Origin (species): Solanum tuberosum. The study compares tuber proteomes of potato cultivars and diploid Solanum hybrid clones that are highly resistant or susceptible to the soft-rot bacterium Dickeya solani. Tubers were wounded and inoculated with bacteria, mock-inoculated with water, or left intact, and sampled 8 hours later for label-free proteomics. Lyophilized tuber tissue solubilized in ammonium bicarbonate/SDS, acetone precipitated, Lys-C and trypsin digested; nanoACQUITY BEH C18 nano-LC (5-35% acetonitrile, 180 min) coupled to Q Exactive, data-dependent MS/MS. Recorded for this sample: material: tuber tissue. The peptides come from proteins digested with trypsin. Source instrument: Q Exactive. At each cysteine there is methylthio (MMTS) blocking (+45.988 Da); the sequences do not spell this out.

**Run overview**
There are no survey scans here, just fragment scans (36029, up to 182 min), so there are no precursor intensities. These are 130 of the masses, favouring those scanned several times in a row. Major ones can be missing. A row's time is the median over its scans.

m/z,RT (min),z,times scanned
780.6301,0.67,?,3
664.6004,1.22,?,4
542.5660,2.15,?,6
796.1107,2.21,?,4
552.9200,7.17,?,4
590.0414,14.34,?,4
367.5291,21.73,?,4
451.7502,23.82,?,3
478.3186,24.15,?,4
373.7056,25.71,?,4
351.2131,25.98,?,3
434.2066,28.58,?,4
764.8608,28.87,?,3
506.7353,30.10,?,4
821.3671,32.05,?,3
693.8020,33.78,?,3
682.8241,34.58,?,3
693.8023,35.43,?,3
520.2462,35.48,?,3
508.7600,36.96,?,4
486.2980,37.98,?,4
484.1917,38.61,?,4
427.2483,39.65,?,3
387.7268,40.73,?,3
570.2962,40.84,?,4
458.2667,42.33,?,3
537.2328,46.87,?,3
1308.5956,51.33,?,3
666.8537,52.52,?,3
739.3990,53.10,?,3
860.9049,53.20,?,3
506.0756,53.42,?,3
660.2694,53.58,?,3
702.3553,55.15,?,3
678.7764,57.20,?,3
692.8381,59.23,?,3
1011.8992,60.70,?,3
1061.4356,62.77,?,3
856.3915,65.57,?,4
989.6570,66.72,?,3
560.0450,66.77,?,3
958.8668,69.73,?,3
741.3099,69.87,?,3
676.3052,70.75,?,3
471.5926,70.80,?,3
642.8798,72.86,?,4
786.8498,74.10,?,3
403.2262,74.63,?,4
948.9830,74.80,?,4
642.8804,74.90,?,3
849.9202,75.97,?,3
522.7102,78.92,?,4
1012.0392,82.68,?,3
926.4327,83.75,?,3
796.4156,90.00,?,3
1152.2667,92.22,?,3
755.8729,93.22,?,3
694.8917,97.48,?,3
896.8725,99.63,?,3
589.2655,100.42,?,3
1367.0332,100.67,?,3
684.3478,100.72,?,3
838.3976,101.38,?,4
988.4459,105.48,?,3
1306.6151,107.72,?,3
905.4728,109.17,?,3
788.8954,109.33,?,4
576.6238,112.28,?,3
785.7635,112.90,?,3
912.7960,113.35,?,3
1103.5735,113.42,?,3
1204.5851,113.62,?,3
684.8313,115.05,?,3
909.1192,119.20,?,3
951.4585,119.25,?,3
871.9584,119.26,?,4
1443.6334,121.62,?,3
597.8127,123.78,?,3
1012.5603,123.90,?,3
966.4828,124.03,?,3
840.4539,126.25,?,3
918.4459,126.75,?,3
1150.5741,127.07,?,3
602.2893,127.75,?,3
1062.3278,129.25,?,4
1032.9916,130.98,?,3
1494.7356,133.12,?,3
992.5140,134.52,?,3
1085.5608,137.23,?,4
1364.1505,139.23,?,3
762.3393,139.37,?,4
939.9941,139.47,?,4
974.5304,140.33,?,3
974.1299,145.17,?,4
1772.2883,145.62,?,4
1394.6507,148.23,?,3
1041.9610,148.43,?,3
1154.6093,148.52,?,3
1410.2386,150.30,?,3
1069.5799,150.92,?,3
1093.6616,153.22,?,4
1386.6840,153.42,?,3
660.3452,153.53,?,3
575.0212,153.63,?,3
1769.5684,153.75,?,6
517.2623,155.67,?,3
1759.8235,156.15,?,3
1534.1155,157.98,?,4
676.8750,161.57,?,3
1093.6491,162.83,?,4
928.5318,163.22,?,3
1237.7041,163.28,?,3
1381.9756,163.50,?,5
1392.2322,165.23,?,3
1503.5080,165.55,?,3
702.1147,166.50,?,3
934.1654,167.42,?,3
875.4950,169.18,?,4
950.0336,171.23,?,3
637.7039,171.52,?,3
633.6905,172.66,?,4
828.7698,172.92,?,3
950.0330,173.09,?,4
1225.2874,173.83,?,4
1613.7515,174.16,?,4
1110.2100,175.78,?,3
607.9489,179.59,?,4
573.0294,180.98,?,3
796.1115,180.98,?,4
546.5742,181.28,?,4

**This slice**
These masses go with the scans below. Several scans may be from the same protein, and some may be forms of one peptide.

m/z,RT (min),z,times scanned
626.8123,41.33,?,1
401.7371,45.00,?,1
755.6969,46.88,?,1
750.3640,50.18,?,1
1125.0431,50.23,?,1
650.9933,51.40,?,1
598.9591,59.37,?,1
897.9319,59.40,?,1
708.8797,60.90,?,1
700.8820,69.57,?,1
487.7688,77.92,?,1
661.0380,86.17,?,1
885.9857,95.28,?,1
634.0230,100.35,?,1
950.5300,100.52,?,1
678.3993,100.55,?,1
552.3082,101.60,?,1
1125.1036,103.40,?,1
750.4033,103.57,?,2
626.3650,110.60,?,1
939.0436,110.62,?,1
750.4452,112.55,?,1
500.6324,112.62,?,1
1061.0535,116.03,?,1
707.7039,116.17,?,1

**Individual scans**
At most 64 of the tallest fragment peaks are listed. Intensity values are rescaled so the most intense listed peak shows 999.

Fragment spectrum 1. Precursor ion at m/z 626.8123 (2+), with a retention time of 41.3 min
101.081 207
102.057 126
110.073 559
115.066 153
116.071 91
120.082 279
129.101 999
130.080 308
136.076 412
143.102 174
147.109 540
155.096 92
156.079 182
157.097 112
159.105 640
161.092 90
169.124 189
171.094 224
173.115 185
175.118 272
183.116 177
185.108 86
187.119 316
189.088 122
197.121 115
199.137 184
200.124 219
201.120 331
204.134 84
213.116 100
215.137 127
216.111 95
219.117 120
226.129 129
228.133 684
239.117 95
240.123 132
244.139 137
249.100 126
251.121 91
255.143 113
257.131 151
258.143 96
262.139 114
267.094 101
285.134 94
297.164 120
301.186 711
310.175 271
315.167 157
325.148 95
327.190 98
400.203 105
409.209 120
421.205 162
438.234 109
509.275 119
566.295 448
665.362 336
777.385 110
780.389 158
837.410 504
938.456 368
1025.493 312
Peak assignments: y2 +YK (310.175), y3 +Q (438.234), y4 +A (509.275), y5 +G (566.295), y6 +V (665.362), y7 +D (780.389), y8 +G (837.410), y9 +T (938.456), y10 +S (1025.493), b3 +GGL (228.133), b4 +S (315.167), y3-NH3 (421.205), internal-GLS (258.143), imm. Y (136.076)
Putative IDs:
1) GGLSTGDVGAQYK (prob. 0.99)
Source protein: Mitochondrial outer membrane protein porin 2-like (KY290_015284, A0ABQ7VS86)

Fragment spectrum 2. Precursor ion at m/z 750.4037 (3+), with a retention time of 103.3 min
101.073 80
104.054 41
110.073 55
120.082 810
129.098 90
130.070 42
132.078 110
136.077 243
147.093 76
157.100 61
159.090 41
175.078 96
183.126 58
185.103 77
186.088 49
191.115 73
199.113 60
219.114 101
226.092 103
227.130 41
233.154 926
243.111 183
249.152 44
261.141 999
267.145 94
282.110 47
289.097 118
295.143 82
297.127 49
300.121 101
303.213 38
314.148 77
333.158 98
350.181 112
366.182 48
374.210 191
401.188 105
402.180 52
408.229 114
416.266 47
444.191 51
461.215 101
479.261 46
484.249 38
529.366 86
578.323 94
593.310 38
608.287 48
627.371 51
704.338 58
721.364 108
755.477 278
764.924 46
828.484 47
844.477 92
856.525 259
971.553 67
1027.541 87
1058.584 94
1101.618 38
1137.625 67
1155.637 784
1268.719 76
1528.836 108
Peak assignments: y2 +RK (303.213), y6 (755.477), y7 +T (856.525), y8 +D (971.553), y9 +S (1058.584), y10 +P (1155.637), y10++ (578.323), y11 +L (1268.719), y13 +PY (1528.836), y13++ (764.924), b3 +IFF (408.229), b4 +A (479.261), b5 +N (593.310), b6 +Q (721.364), y10-H2O (1137.625), b6-NH3 (704.338), internal-PSD-H2O (282.110), internal-PSD (300.121), internal-ANQ (314.148), internal-FAN (333.158), internal-FFA (366.182), internal-PYL (374.210), internal-FANQ (461.215), imm. F (120.082), imm. Y (136.077)
Putative IDs:
1) IFFANQPYLPSDTPELLRK (prob. 0.99)
Source protein: Probable linoleate 9S-lipoxygenase 3 (LOX1.3, Q43189)

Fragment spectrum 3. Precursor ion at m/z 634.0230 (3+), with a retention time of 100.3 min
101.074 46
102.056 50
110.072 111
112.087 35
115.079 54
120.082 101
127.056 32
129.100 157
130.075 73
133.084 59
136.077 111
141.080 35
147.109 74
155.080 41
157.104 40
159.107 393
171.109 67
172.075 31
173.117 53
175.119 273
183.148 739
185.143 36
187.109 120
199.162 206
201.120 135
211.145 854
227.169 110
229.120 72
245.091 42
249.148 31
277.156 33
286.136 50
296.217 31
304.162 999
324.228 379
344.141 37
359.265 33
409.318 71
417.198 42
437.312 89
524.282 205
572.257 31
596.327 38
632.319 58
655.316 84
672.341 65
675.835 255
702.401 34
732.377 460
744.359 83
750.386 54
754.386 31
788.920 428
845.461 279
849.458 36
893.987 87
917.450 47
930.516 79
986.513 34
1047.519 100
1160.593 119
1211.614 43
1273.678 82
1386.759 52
Peak assignments: y1 +R (175.119), y2 +E (304.162), y5 +PRD (672.341), y8++ +IYV (524.282), y10++ +TD (632.319), y11++ +S (675.835), y12++ +L (732.377), y13++ +I (788.920), y14++ +L (845.461), y15++ +P (893.987), y15+++ (596.327), b2 +IP (211.145), b3 +L (324.228), b4 +I (437.312), y5-NH3 (655.316), y6-NH3 (754.386), y7-NH3 (917.450), a2 (183.148), a4 (409.318), internal-DI (229.120), internal-IY (277.156), internal-LSTD (417.198), imm. E (102.056), imm. R-NH3 (112.087), imm. Y (136.077)
Putative IDs:
1) IPLILSTDIYVPRDER (prob. 0.99)
Source protein: Probable linoleate 9S-lipoxygenase 3 (LOX1.3, Q43189)

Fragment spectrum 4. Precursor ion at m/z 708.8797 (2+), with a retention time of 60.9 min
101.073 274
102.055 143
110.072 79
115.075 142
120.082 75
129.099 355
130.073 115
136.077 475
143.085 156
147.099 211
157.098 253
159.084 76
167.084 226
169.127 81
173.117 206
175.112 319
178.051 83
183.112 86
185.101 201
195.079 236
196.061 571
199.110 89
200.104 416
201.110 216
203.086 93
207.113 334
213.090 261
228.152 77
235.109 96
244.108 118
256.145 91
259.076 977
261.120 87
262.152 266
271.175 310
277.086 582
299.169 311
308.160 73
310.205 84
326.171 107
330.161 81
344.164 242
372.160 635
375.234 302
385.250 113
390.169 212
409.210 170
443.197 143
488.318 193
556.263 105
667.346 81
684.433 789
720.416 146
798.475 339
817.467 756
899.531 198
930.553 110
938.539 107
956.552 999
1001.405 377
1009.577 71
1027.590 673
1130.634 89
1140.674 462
Peak assignments: y2 +SR (262.152), y3 +I (375.234), y4 +I (488.318), y6 +PV (684.433), y7 +N (798.475), y8 +T (899.531), y9 +G (956.552), y10 +A (1027.590), y11 +L (1140.674), b2 +EM[Oxidation] (277.086), b3 +L (390.169), y9-H2O (938.539), y10-H2O (1009.577), b2-H2O (259.076), b3-CH4SO (326.171), b3-H2O (372.160), b4-H2O (443.197), a1 (102.055)
Putative IDs:
1) EM[Oxidation]LAGTNPVIISR (prob. 0.99)
Source protein: Probable linoleate 9S-lipoxygenase 3 (LOX1.3, Q43189)

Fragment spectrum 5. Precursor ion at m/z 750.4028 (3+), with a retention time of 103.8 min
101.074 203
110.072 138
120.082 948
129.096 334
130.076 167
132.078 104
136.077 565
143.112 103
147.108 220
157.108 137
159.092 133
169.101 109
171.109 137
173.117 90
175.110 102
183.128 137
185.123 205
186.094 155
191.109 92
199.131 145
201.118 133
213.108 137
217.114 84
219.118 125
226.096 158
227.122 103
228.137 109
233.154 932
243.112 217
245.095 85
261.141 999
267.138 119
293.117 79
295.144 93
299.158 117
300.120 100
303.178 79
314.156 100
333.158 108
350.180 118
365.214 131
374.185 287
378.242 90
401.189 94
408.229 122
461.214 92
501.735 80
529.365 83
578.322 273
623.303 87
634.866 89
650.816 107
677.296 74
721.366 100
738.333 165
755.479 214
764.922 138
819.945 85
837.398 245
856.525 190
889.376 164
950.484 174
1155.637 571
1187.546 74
Same precursor as scan 2. Recurring here: that scan's b3, b6, y6, y7, y10, y10++ and y13++.
Peak assignments: y6 (755.479), y6++ (378.242), y7 +T (856.525), y10 +PSD (1155.637), y10++ (578.322), y11++ +L (634.866), y13++ +PY (764.922), b3 +IFF (408.229), b6 +ANQ (721.366), y14-H2O++ (819.945), internal-PSD (300.120), internal-FAN (333.158), internal-FANQ (461.214), imm. F (120.082), imm. Y (136.077)
Putative IDs:
1) IFFANQPYLPSDTPELLRK (prob. 0.90)
Source protein: Probable linoleate 9S-lipoxygenase 3 (LOX1.3, Q43189)

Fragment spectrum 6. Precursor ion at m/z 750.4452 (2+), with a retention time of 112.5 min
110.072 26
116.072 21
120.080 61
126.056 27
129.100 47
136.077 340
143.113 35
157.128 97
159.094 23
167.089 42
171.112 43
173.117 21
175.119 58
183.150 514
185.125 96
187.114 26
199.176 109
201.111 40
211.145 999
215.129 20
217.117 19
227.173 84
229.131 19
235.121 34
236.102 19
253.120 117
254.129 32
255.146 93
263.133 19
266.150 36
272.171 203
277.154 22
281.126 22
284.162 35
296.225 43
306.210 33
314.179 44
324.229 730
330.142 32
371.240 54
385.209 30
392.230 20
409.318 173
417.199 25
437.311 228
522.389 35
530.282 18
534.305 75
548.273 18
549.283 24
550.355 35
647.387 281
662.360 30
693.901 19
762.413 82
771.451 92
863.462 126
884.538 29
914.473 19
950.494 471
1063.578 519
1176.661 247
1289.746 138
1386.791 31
Compared with scan 3, this peptide measures about 400.17 Da lighter. Shared peaks include scan 3's b2, b3, b4 and y1. Moved by the same mass, divided by the ion's charge: scan 3's y5 to 272.171 (y2 here), y15++ to 693.901 (y12++ here).
Peak assignments: y1 +R (175.119), y2 +P (272.171), y3 +V (371.240), y4 +Y (534.305), y5 +I (647.387), y6 +D (762.413), y7 +T (863.462), y8 +S (950.494), y9 +L (1063.578), y10 +I (1176.661), y11 +L (1289.746), y12 +P (1386.791), y12++ (693.901), b2 +IP (211.145), b3 +L (324.229), b4 +I (437.311), y2-NH3 (255.146), a2 (183.150), a4 (409.318), internal-LI (227.173), internal-IY (277.154), internal-LSTD (417.199), imm. Y (136.077)
Putative IDs:
1) IPLILSTDIYVPR (prob. 0.99)
Source protein: Probable linoleate 9S-lipoxygenase 3 (LOX1.3, Q43189)

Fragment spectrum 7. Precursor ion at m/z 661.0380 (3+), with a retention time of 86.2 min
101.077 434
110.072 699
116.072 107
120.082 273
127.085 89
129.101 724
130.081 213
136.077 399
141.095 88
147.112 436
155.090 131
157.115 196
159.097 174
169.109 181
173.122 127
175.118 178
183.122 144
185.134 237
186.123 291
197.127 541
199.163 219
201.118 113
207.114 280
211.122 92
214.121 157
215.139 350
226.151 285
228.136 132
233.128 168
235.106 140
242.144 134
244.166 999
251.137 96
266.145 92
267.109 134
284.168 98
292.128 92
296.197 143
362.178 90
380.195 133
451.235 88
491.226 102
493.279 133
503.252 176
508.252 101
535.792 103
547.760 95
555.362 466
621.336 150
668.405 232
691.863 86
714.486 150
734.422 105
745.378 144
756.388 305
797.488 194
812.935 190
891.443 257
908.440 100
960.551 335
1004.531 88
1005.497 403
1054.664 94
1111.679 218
Peak assignments: y1 +K (147.112), y2 +P (244.166), b2 +LN (228.136), b9 (891.443), b10 +L (1004.531), b13++ +LQH (691.863), b14++ +E (756.388), b15++ +L (812.935), y1-H2O (129.101), y8-NH3 (960.551), b7-H2O (745.378), internal-HEL (380.195), internal-HELI (493.279), internal-LQHE (508.252), imm. H (110.072)
Putative IDs:
1) LNNHGNLGALLQHELIPK (prob. 0.90)
Source protein: Mitochondrial outer membrane protein porin 2-like (KY290_015284, A0ABQ7VS86)

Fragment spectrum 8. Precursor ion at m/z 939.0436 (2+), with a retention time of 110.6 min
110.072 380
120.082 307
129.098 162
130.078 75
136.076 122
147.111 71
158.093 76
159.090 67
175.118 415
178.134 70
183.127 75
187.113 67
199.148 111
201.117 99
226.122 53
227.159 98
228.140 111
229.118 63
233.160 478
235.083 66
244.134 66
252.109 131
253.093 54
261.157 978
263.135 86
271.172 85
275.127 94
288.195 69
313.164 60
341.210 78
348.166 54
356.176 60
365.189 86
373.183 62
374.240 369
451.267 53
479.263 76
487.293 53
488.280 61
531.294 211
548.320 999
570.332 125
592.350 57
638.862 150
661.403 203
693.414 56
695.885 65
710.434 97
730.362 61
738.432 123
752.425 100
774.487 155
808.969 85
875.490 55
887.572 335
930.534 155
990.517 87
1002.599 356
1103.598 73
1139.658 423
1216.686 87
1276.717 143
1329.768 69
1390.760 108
Peak assignments: y1 +R (175.118), y3 +YL (451.267), y4 +P (548.320), y5 +I (661.403), y6 +L (774.487), y7 +L (887.572), y8 +D (1002.599), y9 +H (1139.658), y9++ (570.332), y10 +H (1276.717), y10++ (638.862), y11 +N (1390.760), y11++ (695.885), y12++ +L (752.425), y13++ +I (808.969), b2 +LF (261.157), b3 +I (374.240), b6 +LNH (738.432), b7 +H (875.490), b8 +D (990.517), b9 +L (1103.598), b10 +L (1216.686), b11 +I (1329.768), y1-NH3 (158.093), y4-NH3 (531.294), a6 (710.434), precursor-NH3++ (930.534), internal-DL (229.118), internal-NH (252.109), internal-HD (253.093), internal-HH (275.127), internal-HDLL (479.263), internal-LIPY (487.293), imm. H (110.072), imm. F (120.082), imm. Y (136.076)
Putative IDs:
1) LFILNHHDLLIPYLR (prob. 0.99)
Source protein: Probable linoleate 9S-lipoxygenase 3 (LOX1.3, Q43189)

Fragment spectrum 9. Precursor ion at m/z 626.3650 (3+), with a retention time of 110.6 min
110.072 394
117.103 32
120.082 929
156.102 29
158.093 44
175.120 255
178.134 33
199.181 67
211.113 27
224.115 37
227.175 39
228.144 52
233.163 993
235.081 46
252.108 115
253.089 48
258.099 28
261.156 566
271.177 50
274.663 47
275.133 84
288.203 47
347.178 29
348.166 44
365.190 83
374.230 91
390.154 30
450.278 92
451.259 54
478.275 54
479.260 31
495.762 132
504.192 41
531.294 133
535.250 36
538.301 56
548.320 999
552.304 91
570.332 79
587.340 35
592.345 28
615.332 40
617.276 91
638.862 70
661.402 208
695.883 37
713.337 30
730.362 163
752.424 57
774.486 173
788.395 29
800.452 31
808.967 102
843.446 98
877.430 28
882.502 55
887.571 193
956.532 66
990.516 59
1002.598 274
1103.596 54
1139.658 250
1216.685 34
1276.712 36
The same neutral mass as scan 8, at another charge and at about the same time. Recurring here: that scan's y8, y9, y9++, y10, y10++, y11++, y12++ and y13++.
Peak assignments: y1 +R (175.120), y2 +L (288.203), y4 +PY (548.320), y4++ (274.663), y5 +I (661.402), y6 +L (774.486), y7 +L (887.571), y8 +D (1002.598), y9 +H (1139.658), y9++ (570.332), y10 +H (1276.712), y10++ (638.862), y11++ +N (695.883), y12++ +L (752.424), y13++ +I (808.967), y14++ +F (882.502), b8 (990.516), b8++ (495.762), b9 +L (1103.596), b9++ (552.304), b10 +L (1216.685), y1-NH3 (158.093), y2-NH3 (271.177), y4-NH3 (531.294), y13-NH3++ (800.452), a2 (233.163), internal-IL-CO (199.181), internal-NH-CO (224.115), internal-IL (227.175), internal-NH (252.108), internal-HHD (390.154), internal-ILNH (478.275), internal-HDLL (479.260), internal-NHHD (504.192), imm. H (110.072), imm. F (120.082)
Putative IDs:
1) LFILNHHDLLIPYLR (prob. 0.99)
Source protein: Probable linoleate 9S-lipoxygenase 3 (LOX1.3, Q43189)

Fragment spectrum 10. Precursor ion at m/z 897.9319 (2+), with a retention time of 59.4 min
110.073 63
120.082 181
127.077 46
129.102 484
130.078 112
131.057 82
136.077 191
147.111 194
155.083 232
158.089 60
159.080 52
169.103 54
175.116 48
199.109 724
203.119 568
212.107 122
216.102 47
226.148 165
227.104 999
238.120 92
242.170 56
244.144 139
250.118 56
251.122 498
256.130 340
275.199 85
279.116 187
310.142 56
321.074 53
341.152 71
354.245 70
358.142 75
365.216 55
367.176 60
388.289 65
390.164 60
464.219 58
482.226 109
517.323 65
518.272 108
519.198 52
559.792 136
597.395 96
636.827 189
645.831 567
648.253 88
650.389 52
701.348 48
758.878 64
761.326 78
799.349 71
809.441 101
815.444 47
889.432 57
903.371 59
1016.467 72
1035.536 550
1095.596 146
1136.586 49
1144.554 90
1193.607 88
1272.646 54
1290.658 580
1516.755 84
Peak assignments: y1 +K (147.111), y3 +LK (388.289), y6 +YEE (809.441), y8 +PE (1035.536), y8++ (518.272), y9 +T (1136.586), y10 +G (1193.607), y11 +P (1290.658), y11++ (645.831), y13 +PE (1516.755), y13++ (758.878), b2 +FM (279.116), y1-H2O (129.102), y9-H2O++ (559.792), y11-H2O (1272.646), y11-H2O++ (636.827), y12-H2O++ (701.348), a2 (251.122), internal-PGT-H2O (238.120), internal-PGT (256.130), internal-MPE (358.142), internal-PEY (390.164), internal-PEPGT (482.226), internal-PEYEE (648.253), imm. F (120.082), imm. Y (136.077)
Putative IDs:
1) FMPEPGTPEYEELKK (prob. 0.99)
Source protein: Probable linoleate 9S-lipoxygenase 3 (LOX1.3, Q43189) (or a close relative)

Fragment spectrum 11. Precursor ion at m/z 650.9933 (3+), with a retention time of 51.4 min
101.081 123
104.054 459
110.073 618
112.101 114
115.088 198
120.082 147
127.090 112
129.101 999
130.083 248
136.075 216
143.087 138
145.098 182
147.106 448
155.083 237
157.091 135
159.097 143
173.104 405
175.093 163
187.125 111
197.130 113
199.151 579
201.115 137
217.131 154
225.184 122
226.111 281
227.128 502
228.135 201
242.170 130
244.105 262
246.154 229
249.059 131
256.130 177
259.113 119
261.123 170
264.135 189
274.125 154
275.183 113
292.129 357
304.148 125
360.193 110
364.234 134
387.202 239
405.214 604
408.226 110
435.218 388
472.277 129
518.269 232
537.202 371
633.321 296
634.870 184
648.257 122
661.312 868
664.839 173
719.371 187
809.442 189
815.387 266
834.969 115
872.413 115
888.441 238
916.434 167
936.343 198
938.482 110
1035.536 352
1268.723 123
Relative to scan 10, the neutral mass is about 156.11 Da heavier. Shared peaks include that scan's y6, y8 and y8++. Shifted by that mass: that scan's b2 to 435.218 (b3 here).
Peak assignments: y6 (809.442), y7 +E (938.482), y8 +P (1035.536), y8++ (518.269), b3 +RFM (435.218), b5 +PE (661.312), b7 +PG (815.387), b8 +T (916.434), y1-H2O (129.101), a5 (633.321), a8 (888.441), internal-PGT (256.130), imm. M (104.054), imm. F (120.082), imm. Y (136.075)
Putative IDs:
1) RFMPEPGTPEYEELKK (prob. 0.90)
Source protein: Probable linoleate 9S-lipoxygenase 3 (LOX1.3, Q43189) (or a close relative)

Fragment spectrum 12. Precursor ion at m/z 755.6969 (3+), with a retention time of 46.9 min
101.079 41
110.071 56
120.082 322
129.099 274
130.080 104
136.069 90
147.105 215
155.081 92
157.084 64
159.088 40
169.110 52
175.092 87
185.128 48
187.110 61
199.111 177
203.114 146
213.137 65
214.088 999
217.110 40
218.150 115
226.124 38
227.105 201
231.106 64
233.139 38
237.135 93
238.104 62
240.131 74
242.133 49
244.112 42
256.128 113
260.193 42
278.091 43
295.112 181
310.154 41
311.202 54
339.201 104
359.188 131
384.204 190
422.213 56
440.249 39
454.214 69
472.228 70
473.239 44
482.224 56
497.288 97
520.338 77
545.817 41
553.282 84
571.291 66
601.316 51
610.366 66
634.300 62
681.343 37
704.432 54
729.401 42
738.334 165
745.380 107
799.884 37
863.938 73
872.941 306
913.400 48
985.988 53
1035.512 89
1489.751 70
Peak assignments: y4 (473.239), y12 (1489.751), y12++ (745.380), y15++ +PGT (872.941), y17++ +PE (985.988), b2 +FM[Oxidation] (295.112), y15-H2O++ (863.938), imm. F (120.082)
Putative IDs:
1) FM[Oxidation]PEPGTPEYEELKKNPDK (prob. 0.90)
Source protein: Probable linoleate 9S-lipoxygenase 3 (LOX1.3, Q43189) (or a close relative)

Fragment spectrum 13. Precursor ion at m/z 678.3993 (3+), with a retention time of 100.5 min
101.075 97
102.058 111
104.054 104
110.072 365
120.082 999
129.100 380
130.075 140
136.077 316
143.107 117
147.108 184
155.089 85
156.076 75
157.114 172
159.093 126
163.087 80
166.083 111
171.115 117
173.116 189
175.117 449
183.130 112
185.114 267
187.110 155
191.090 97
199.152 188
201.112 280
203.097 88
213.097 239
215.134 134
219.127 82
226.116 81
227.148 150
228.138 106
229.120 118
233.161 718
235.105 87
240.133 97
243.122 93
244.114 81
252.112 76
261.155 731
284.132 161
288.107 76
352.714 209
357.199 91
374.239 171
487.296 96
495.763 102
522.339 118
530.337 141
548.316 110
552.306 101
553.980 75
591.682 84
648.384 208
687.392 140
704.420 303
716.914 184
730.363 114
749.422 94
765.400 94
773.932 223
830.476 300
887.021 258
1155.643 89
Relative to scan 9, the neutral mass is about 156.10 Da heavier. The peaks in common include that scan's b8++, b9++ and y1. Moved by the same mass, divided by the ion's charge: scan 9's y4 to 704.420 (y5 here), y4++ to 352.714 (y5++ here), y9++ to 648.384 (y10++ here), y10++ to 716.914 (y11++ here), y11++ to 773.932 (y12++ here).
Peak assignments: y1 +R (175.117), y5 (704.420), y5++ (352.714), y8++ +LLI (522.339), y10++ +HD (648.384), y11++ +H (716.914), y12++ +N (773.932), y13++ +L (830.476), y14++ +I (887.021), y14+++ (591.682), b3 +LFI (374.239), b8++ (495.763), b9++ +L (552.306), y5-NH3 (687.392), internal-DL (229.120), imm. H (110.072), imm. F (120.082), imm. Y (136.077)
Putative IDs:
1) LFILNHHDLLIPYLRR (prob. 0.99)
Source protein: Probable linoleate 9S-lipoxygenase 3 (LOX1.3, Q43189)

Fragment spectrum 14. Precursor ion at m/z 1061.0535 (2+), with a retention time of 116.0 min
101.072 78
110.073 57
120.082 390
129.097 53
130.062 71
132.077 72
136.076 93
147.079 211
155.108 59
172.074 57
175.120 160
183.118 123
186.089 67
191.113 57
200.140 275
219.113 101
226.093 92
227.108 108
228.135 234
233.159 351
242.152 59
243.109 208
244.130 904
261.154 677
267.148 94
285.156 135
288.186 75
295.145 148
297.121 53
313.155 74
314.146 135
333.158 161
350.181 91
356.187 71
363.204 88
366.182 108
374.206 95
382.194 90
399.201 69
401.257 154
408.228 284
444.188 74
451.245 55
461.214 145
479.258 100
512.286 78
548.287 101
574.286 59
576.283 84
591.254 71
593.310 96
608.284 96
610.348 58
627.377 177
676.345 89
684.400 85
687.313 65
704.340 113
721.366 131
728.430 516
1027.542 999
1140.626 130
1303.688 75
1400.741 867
Compared with scan 5, this peptide measures about 128.09 Da lighter. The peaks in common include scan 5's b3 and b6. Shifted by that mass: scan 5's y6 to 627.377 (y5 here), y7 to 728.430 (y6 here), y10 to 1027.542 (y9 here).
Peak assignments: y1 +R (175.120), y5 (627.377), y6 +T (728.430), y9 +PSD (1027.542), y10 +L (1140.626), y11 +Y (1303.688), y12 +P (1400.741), b3 +IFF (408.228), b5 +AN (593.310), b6 +Q (721.366), b5-NH3 (576.283), b6-NH3 (704.340), internal-ANQ (314.146), internal-FAN (333.158), internal-FFA (366.182), internal-PYL (374.206), internal-FANQ (461.214), imm. Q (101.072), imm. F (120.082), imm. Y (136.076)
Putative IDs:
1) IFFANQPYLPSDTPELLR (prob. 0.99)
Source protein: Probable linoleate 9S-lipoxygenase 3 (LOX1.3, Q43189)

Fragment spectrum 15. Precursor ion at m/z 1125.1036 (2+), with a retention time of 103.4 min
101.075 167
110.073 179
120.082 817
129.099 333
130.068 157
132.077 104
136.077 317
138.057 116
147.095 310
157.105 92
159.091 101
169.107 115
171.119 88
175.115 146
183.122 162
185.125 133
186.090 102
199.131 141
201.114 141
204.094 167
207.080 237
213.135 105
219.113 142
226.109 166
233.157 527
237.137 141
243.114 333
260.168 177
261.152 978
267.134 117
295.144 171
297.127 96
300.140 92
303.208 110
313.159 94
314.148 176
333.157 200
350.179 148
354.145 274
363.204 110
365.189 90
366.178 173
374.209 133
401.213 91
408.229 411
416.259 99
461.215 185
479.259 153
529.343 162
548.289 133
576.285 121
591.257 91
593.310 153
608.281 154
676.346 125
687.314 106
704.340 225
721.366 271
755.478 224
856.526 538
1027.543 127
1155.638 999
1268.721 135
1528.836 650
Same neutral mass as scan 2, at another charge and at about the same time. Recurring here: that scan's b3, b5, b6, y6, y7, y10, y11 and y13.
Peak assignments: y6 (755.478), y7 +T (856.526), y10 +PSD (1155.638), y11 +L (1268.721), y13 +PY (1528.836), b3 +IFF (408.229), b5 +AN (593.310), b6 +Q (721.366), b5-NH3 (576.285), b6-NH3 (704.340), internal-ANQ (314.148), internal-FAN (333.157), internal-PYL (374.209), internal-FANQ (461.215), imm. F (120.082), imm. Y (136.077)
Putative IDs:
1) IFFANQPYLPSDTPELLRK (prob. 0.90)
Source protein: Probable linoleate 9S-lipoxygenase 3 (LOX1.3, Q43189)

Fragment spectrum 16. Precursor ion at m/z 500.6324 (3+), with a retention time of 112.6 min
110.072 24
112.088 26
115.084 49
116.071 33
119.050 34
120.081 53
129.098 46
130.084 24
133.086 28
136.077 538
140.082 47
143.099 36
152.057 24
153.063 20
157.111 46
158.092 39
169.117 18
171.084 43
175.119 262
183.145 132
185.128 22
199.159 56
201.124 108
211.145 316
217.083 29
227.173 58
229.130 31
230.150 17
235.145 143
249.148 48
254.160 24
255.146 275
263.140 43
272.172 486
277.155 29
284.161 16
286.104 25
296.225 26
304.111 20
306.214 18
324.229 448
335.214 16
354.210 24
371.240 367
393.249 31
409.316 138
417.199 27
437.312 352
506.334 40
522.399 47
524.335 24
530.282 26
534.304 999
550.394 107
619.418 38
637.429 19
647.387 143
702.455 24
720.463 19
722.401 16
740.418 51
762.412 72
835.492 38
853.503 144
Same neutral mass as scan 6, in a different charge state and at about the same time. Recurring here: that scan's b3, b4, y1, y2, y3, y4, y5 and y6.
Peak assignments: y1 +R (175.119), y2 +P (272.172), y3 +V (371.240), y4 +Y (534.304), y5 +I (647.387), y6 +D (762.412), b2 +IP (211.145), b3 +L (324.229), b4 +I (437.312), b5 +L (550.394), b6 +S (637.429), b8 +TD (853.503), y1-NH3 (158.092), y2-H2O (254.160), y2-NH3 (255.146), y3-NH3 (354.210), b3-H2O (306.214), b6-H2O (619.418), b7-H2O (720.463), b8-H2O (835.492), a4 (409.316), a5 (522.399), internal-LS (201.124), internal-TD (217.083), internal-YV-CO (235.145), internal-YV (263.140), internal-IY (277.155), internal-LSTD (417.199), imm. R-NH3 (112.088), imm. Y (136.077)
Putative IDs:
1) IPLILSTDIYVPR (prob. 0.98)
Source protein: Probable linoleate 9S-lipoxygenase 3 (LOX1.3, Q43189)

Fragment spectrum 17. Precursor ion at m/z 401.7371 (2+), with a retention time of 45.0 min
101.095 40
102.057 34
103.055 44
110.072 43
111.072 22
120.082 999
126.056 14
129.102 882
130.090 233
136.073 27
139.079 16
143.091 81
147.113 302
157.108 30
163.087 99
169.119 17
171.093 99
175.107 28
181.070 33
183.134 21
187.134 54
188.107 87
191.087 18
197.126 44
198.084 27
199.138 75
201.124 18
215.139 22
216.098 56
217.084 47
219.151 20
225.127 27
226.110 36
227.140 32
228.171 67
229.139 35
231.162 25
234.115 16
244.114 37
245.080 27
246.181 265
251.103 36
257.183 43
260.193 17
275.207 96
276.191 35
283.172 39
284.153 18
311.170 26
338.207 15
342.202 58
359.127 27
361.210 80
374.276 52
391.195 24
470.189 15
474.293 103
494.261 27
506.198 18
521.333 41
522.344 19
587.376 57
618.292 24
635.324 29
Peak assignments: y1 +K (147.113), y2 +V (246.181), y3 +D (361.210), y4 +I (474.293), y5 +L (587.376), b2 +NT (216.098), y1-H2O (129.102), y2-H2O (228.171), y4-NH3++ (229.139), b3-H2O (311.170)
Putative IDs:
1) NTLIDVK (prob. 0.98)
Source protein: Mitochondrial outer membrane protein porin 2-like (KY290_015284, A0ABQ7VS86)

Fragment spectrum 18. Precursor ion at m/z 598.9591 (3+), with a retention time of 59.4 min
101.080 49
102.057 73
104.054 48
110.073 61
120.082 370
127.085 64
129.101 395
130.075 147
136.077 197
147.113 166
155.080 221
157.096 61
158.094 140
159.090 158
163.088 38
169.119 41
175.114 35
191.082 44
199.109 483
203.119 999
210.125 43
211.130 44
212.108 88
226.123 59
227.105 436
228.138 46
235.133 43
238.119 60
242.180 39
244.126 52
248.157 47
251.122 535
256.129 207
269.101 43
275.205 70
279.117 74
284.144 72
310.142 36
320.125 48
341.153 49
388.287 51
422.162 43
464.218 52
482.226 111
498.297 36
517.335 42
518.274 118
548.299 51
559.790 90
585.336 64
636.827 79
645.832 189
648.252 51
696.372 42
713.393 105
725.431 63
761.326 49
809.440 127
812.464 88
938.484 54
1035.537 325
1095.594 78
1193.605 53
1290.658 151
Same neutral mass as scan 10, in a different charge state and at about the same time. Recurring here: scan 10's b2, y1, y6, y8, y8++, y10, y11 and y11++.
Peak assignments: y1 +K (147.113), y2 +K (275.205), y4 +EL (517.335), y6 +YE (809.440), y7 +E (938.484), y8 +P (1035.537), y8++ (518.274), y10 +GT (1193.605), y11 +P (1290.658), y11++ (645.832), b2 +FM (279.117), y1-H2O (129.101), y9-H2O++ (559.790), y11-H2O++ (636.827), a2 (251.122), internal-PGT-H2O (238.119), internal-PGT (256.129), internal-PEPGT (482.226), internal-PEYEE (648.252), imm. E (102.057), imm. M (104.054), imm. F (120.082), imm. Y (136.077)
Putative IDs:
1) FMPEPGTPEYEELKK (prob. 0.99)
Source protein: Probable linoleate 9S-lipoxygenase 3 (LOX1.3, Q43189) (or a close relative)

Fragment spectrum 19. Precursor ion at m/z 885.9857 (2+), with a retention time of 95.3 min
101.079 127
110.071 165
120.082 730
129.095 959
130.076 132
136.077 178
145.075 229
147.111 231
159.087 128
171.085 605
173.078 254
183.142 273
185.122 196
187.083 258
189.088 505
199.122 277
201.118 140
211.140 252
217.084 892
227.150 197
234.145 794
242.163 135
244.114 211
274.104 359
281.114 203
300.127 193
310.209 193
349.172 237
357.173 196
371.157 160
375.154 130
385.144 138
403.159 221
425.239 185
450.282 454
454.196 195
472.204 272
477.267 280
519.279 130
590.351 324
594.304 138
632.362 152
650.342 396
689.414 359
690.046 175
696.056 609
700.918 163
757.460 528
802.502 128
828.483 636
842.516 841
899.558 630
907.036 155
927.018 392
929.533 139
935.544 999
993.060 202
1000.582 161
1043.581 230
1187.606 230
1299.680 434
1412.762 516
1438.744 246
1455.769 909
Peak assignments: y1 +K (147.111), y2 +S (234.145), y4 +ER (519.279), y5 +M (650.342), y10 (1299.680), y11 +L (1412.762), b7-NH3 (828.483), imm. Y (136.077)
Putative IDs:
1) VMKLYLPYIMERSK (prob. 0.60)
Source protein: AAA+ ATPase domain-containing protein (KY290_004704, A0ABQ7WEI6), if the peptide is right

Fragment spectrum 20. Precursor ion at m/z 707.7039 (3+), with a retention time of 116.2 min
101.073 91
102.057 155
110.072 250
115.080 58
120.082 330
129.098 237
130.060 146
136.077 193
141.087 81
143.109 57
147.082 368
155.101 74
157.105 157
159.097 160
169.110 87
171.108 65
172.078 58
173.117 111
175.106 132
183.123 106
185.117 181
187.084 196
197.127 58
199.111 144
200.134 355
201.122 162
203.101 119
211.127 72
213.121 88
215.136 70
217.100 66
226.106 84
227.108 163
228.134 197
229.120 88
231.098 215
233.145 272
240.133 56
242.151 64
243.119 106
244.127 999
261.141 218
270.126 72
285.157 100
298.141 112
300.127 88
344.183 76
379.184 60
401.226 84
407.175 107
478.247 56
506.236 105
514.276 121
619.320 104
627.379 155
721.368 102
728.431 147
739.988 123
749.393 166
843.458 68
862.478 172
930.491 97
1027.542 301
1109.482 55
Same neutral mass as scan 14, at another charge and at about the same time. The peaks in common include that scan's b6, y5, y6 and y9.
Peak assignments: y5 (627.379), y6 +T (728.431), y7 +D (843.458), y8 +S (930.491), y9 +P (1027.542), y9++ (514.276), b6 (721.368), imm. E (102.057), imm. F (120.082), imm. Y (136.077)
Putative IDs:
1) IFFANQPYLPSDTPELLR (prob. 0.90)
Source protein: Probable linoleate 9S-lipoxygenase 3 (LOX1.3, Q43189)

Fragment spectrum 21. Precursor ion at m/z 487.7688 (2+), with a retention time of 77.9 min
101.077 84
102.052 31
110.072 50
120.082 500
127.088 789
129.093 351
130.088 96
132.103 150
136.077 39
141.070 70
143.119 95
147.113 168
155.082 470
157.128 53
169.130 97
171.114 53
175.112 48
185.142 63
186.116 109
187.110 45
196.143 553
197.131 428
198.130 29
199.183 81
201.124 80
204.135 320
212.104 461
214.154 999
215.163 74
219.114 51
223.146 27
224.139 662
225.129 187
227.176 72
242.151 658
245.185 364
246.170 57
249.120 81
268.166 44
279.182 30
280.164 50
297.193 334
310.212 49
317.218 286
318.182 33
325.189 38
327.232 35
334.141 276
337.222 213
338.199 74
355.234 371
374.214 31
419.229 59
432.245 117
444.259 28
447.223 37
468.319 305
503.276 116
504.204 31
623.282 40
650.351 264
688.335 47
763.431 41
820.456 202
Peak assignments: y1 +K (147.113), y2 +G (204.135), y3 +I (317.218), y4 +D (432.245), y5 +A (503.276), y6 +F (650.351), y7 +L (763.431), y8 +G (820.456), b2 +GP (155.082), b3 +G (212.104), b4 +L (325.189), y1-NH3 (130.088), y2-NH3 (187.110), a2 (127.088), a4 (297.193), internal-PGL (268.166), internal-GLF (318.182), internal-FAD (334.141), internal-LFAD (447.223), imm. F (120.082)
Putative IDs:
1) GPGLFADIGK (prob. 0.99)
Source protein: Mitochondrial outer membrane protein porin 2-like (KY290_015284, A0ABQ7VS86)

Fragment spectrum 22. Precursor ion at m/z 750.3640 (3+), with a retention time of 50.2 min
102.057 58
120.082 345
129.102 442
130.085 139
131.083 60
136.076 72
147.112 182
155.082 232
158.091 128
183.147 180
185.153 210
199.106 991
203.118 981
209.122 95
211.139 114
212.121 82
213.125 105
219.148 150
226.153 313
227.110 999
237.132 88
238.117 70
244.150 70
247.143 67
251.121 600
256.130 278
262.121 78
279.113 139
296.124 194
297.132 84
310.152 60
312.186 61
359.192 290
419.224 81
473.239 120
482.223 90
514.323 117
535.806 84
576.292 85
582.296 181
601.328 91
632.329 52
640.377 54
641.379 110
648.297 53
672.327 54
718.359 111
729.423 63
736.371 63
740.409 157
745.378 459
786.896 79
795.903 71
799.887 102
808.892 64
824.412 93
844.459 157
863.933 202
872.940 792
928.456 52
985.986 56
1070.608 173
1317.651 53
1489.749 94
Relative to scan 12, this peptide measures about 16.00 Da lighter. Recurring here: scan 12's y4, y12, y12++, y15++ and y17++. Shifted by that mass: that scan's b2 to 279.113.
Peak assignments: y1 +K (147.112), y3 +PD (359.192), y4 +N (473.239), y5 +K (601.328), y6 +K (729.423), y10++ (632.329), y12 +PE (1489.749), y12++ (745.378), y13++ +T (795.903), y14++ +G (824.412), y15++ +P (872.940), y17++ +PE (985.986), b2 +FM (279.113), y1-H2O (129.102), y1-NH3 (130.085), y12-H2O++ (736.371), y13-H2O++ (786.896), y15-H2O++ (863.933), y16-H2O++ (928.456), a2 (251.121), internal-PGT-H2O (238.117), internal-PGT (256.130), internal-PEPGT (482.223), imm. F (120.082), imm. Y (136.076)
Putative IDs:
1) FMPEPGTPEYEELKKNPDK (prob. 0.99)
Source protein: Probable linoleate 9S-lipoxygenase 3 (LOX1.3, Q43189) (or a close relative)

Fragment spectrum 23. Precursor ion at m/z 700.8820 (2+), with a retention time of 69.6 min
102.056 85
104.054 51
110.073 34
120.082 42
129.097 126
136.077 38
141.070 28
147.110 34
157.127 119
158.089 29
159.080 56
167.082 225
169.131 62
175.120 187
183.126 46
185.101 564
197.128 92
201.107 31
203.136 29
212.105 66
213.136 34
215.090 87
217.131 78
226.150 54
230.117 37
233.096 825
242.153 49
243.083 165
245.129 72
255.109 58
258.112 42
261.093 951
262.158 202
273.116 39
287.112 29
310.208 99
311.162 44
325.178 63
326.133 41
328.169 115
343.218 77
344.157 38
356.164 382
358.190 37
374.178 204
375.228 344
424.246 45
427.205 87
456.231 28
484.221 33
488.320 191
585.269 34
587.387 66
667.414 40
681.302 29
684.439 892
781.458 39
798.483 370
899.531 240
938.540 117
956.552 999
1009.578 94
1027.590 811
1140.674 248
Against scan 4, the neutral mass is about 16.00 Da lighter. Recurring here: scan 4's y4, y6, y7, y8, y9, y10 and y11. Moved by the same mass: scan 4's b2 to 261.093, b3 to 374.178.
Peak assignments: y1 +R (175.120), y4 +IIS (488.320), y5 +V (587.387), y6 +P (684.439), y7 +N (798.483), y8 +T (899.531), y9 +G (956.552), y10 +A (1027.590), y11 +L (1140.674), b2 +EM (261.093), b3 +L (374.178), y6-NH3 (667.414), y7-NH3 (781.458), y9-H2O (938.540), y10-H2O (1009.578), b2-H2O (243.083), b3-H2O (356.164), b4-H2O (427.205), b5-H2O (484.221), b6-H2O (585.269), a1 (102.056), a2 (233.096), internal-PV (197.128), internal-AGTN (344.157), imm. M (104.054)
Putative IDs:
1) EMLAGTNPVIISR (prob. 0.99)
Source protein: Probable linoleate 9S-lipoxygenase 3 (LOX1.3, Q43189)

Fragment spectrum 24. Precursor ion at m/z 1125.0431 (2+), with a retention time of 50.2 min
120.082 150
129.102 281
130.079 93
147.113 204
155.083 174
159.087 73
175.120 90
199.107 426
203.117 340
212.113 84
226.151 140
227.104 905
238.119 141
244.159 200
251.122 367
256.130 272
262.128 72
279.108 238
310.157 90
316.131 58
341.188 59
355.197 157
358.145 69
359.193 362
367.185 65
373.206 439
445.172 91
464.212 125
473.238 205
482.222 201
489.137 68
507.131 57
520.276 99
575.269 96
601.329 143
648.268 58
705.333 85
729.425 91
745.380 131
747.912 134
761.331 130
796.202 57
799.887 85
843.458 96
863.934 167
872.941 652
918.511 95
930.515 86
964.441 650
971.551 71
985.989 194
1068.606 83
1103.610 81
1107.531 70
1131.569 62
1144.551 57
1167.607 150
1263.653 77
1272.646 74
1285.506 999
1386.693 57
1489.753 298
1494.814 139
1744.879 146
The same neutral mass as scan 22, at another charge and at about the same time. Shared peaks include scan 22's y3, y4, y5, y6, y12, y12++, y15++ and y17++.
Peak assignments: y1 +K (147.113), y3 +PD (359.193), y4 +N (473.238), y5 +K (601.329), y6 +K (729.425), y8 +EL (971.551), y10 +YE (1263.653), y12 +PE (1489.753), y12++ (745.380), y15 +PGT (1744.879), y15++ (872.941), y17++ +PE (985.989), y1-H2O (129.102), y15-H2O++ (863.934), a2 (251.122), internal-PGT-H2O (238.119), internal-PGT (256.130), internal-MPE (358.145), internal-PEPGT (482.222), internal-PEYEEL (761.331), imm. F (120.082)
Putative IDs:
1) FMPEPGTPEYEELKKNPDK (prob. 0.99)
Source protein: Probable linoleate 9S-lipoxygenase 3 (LOX1.3, Q43189) (or a close relative)

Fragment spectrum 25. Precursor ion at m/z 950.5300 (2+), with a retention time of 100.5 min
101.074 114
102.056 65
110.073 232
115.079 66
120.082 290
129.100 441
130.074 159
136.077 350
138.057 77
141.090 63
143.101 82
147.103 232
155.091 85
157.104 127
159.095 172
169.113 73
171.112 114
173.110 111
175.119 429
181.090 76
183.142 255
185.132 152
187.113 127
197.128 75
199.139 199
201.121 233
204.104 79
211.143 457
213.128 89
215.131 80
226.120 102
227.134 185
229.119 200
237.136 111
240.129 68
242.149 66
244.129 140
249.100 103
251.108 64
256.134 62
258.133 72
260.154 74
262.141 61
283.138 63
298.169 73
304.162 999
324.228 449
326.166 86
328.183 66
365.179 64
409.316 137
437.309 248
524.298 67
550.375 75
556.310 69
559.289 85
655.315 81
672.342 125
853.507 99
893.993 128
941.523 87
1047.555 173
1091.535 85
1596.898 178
The same neutral mass as scan 3, at another charge and at about the same time. Shared peaks include scan 3's b2, b3, b4, y1, y2, y5 and y15++.
Peak assignments: y1 +R (175.119), y2 +E (304.162), y5 +PRD (672.342), y8 +IYV (1047.555), y15++ (893.993), b2 +IP (211.143), b3 +L (324.228), b4 +I (437.309), b8 (853.507), b14 (1596.898), y5-NH3 (655.315), a4 (409.316), precursor-H2O++ (941.523), imm. E (102.056), imm. Y (136.077)
Putative IDs:
1) IPLILSTDIYVPRDER (prob. 0.99)
Source protein: Probable linoleate 9S-lipoxygenase 3 (LOX1.3, Q43189)

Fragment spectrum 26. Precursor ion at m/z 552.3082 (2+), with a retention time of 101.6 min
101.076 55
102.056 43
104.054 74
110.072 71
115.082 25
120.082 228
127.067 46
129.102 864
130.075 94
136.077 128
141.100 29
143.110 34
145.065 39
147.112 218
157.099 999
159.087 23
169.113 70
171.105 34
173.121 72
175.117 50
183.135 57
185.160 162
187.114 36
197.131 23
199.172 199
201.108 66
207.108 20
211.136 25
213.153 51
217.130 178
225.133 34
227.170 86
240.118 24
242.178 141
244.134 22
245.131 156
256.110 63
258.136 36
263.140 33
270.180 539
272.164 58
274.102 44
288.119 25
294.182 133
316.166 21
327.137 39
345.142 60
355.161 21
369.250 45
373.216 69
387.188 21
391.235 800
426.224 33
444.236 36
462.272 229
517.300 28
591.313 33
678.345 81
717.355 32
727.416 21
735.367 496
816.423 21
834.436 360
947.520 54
Peak assignments: y1 +K (147.112), y2 +F (294.182), y3 +P (391.235), y7 (834.436), y8 +I (947.520), b2 +VG (157.099), b3 +I (270.180), y7-H2O (816.423), a2 (129.102), internal-PF (245.131), imm. E (102.056), imm. F (120.082)
Putative IDs:
1) VGIEISNPFK (prob. 0.55)
Source protein: Phospholipase A1 (M1ANC0), if the peptide is right

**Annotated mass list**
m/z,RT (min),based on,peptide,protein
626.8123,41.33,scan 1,GGLSTGDVGAQYK,Mitochondrial outer membrane protein porin 2-like (A0ABQ7VS86)
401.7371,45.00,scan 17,NTLIDVK,Mitochondrial outer membrane protein porin 2-like (A0ABQ7VS86)
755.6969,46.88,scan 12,FM[Oxidation]PEPGTPEYEELKKNPDK,LOX1.3 (or a close relative)
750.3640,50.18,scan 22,FMPEPGTPEYEELKKNPDK,LOX1.3 (or a close relative)
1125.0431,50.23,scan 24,FMPEPGTPEYEELKKNPDK,LOX1.3 (or a close relative)
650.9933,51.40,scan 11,RFMPEPGTPEYEELKK,LOX1.3 (or a close relative)
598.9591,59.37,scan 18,FMPEPGTPEYEELKK,LOX1.3 (or a close relative)
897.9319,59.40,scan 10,FMPEPGTPEYEELKK,LOX1.3 (or a close relative)
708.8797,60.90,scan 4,EM[Oxidation]LAGTNPVIISR,LOX1.3
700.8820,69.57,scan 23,EMLAGTNPVIISR,LOX1.3
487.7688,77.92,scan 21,GPGLFADIGK,Mitochondrial outer membrane protein porin 2-like (A0ABQ7VS86)
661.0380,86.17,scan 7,LNNHGNLGALLQHELIPK,Mitochondrial outer membrane protein porin 2-like (A0ABQ7VS86)
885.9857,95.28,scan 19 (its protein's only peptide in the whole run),VMKLYLPYIMERSK (uncertain),"AAA+ ATPase domain-containing protein (A0ABQ7WEI6), if the peptide is right (rests on one peptide)"
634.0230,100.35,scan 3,IPLILSTDIYVPRDER,LOX1.3
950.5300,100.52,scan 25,IPLILSTDIYVPRDER,LOX1.3
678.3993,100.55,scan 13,LFILNHHDLLIPYLRR,LOX1.3
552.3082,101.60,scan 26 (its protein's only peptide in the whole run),VGIEISNPFK (uncertain),"Phospholipase A1 (M1ANC0), if the peptide is right (rests on one peptide)"
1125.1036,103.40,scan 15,IFFANQPYLPSDTPELLRK,LOX1.3
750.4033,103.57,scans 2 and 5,IFFANQPYLPSDTPELLRK,LOX1.3
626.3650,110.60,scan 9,LFILNHHDLLIPYLR,LOX1.3
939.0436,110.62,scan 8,LFILNHHDLLIPYLR,LOX1.3
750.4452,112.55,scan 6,IPLILSTDIYVPR,LOX1.3
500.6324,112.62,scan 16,IPLILSTDIYVPR,LOX1.3
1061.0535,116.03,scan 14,IFFANQPYLPSDTPELLR,LOX1.3
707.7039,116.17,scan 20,IFFANQPYLPSDTPELLR,LOX1.3

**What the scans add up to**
- Scans 1, 7, 17 and 21: 4 peptides of Mitochondrial outer membrane protein porin 2-like (KY290_015284, A0ABQ7VS86). These scans cover residues 4-13, 49-61, 64-70 and 231-248 of its 276 residues.
- Scans 2, 3, 4, 5, 6, 8, 9, 10, 11, 12, 13, 14, 15, 16, 18, 20, 22, 23, 24 and 25: 10 peptides of Probable linoleate 9S-lipoxygenase 3 (LOX1.3, Q43189). These scans cover residues 157-175, 250-265, 371-383, 428-443 and 736-755 of its 861 residues. 3 of the peptides could also come from a close relative.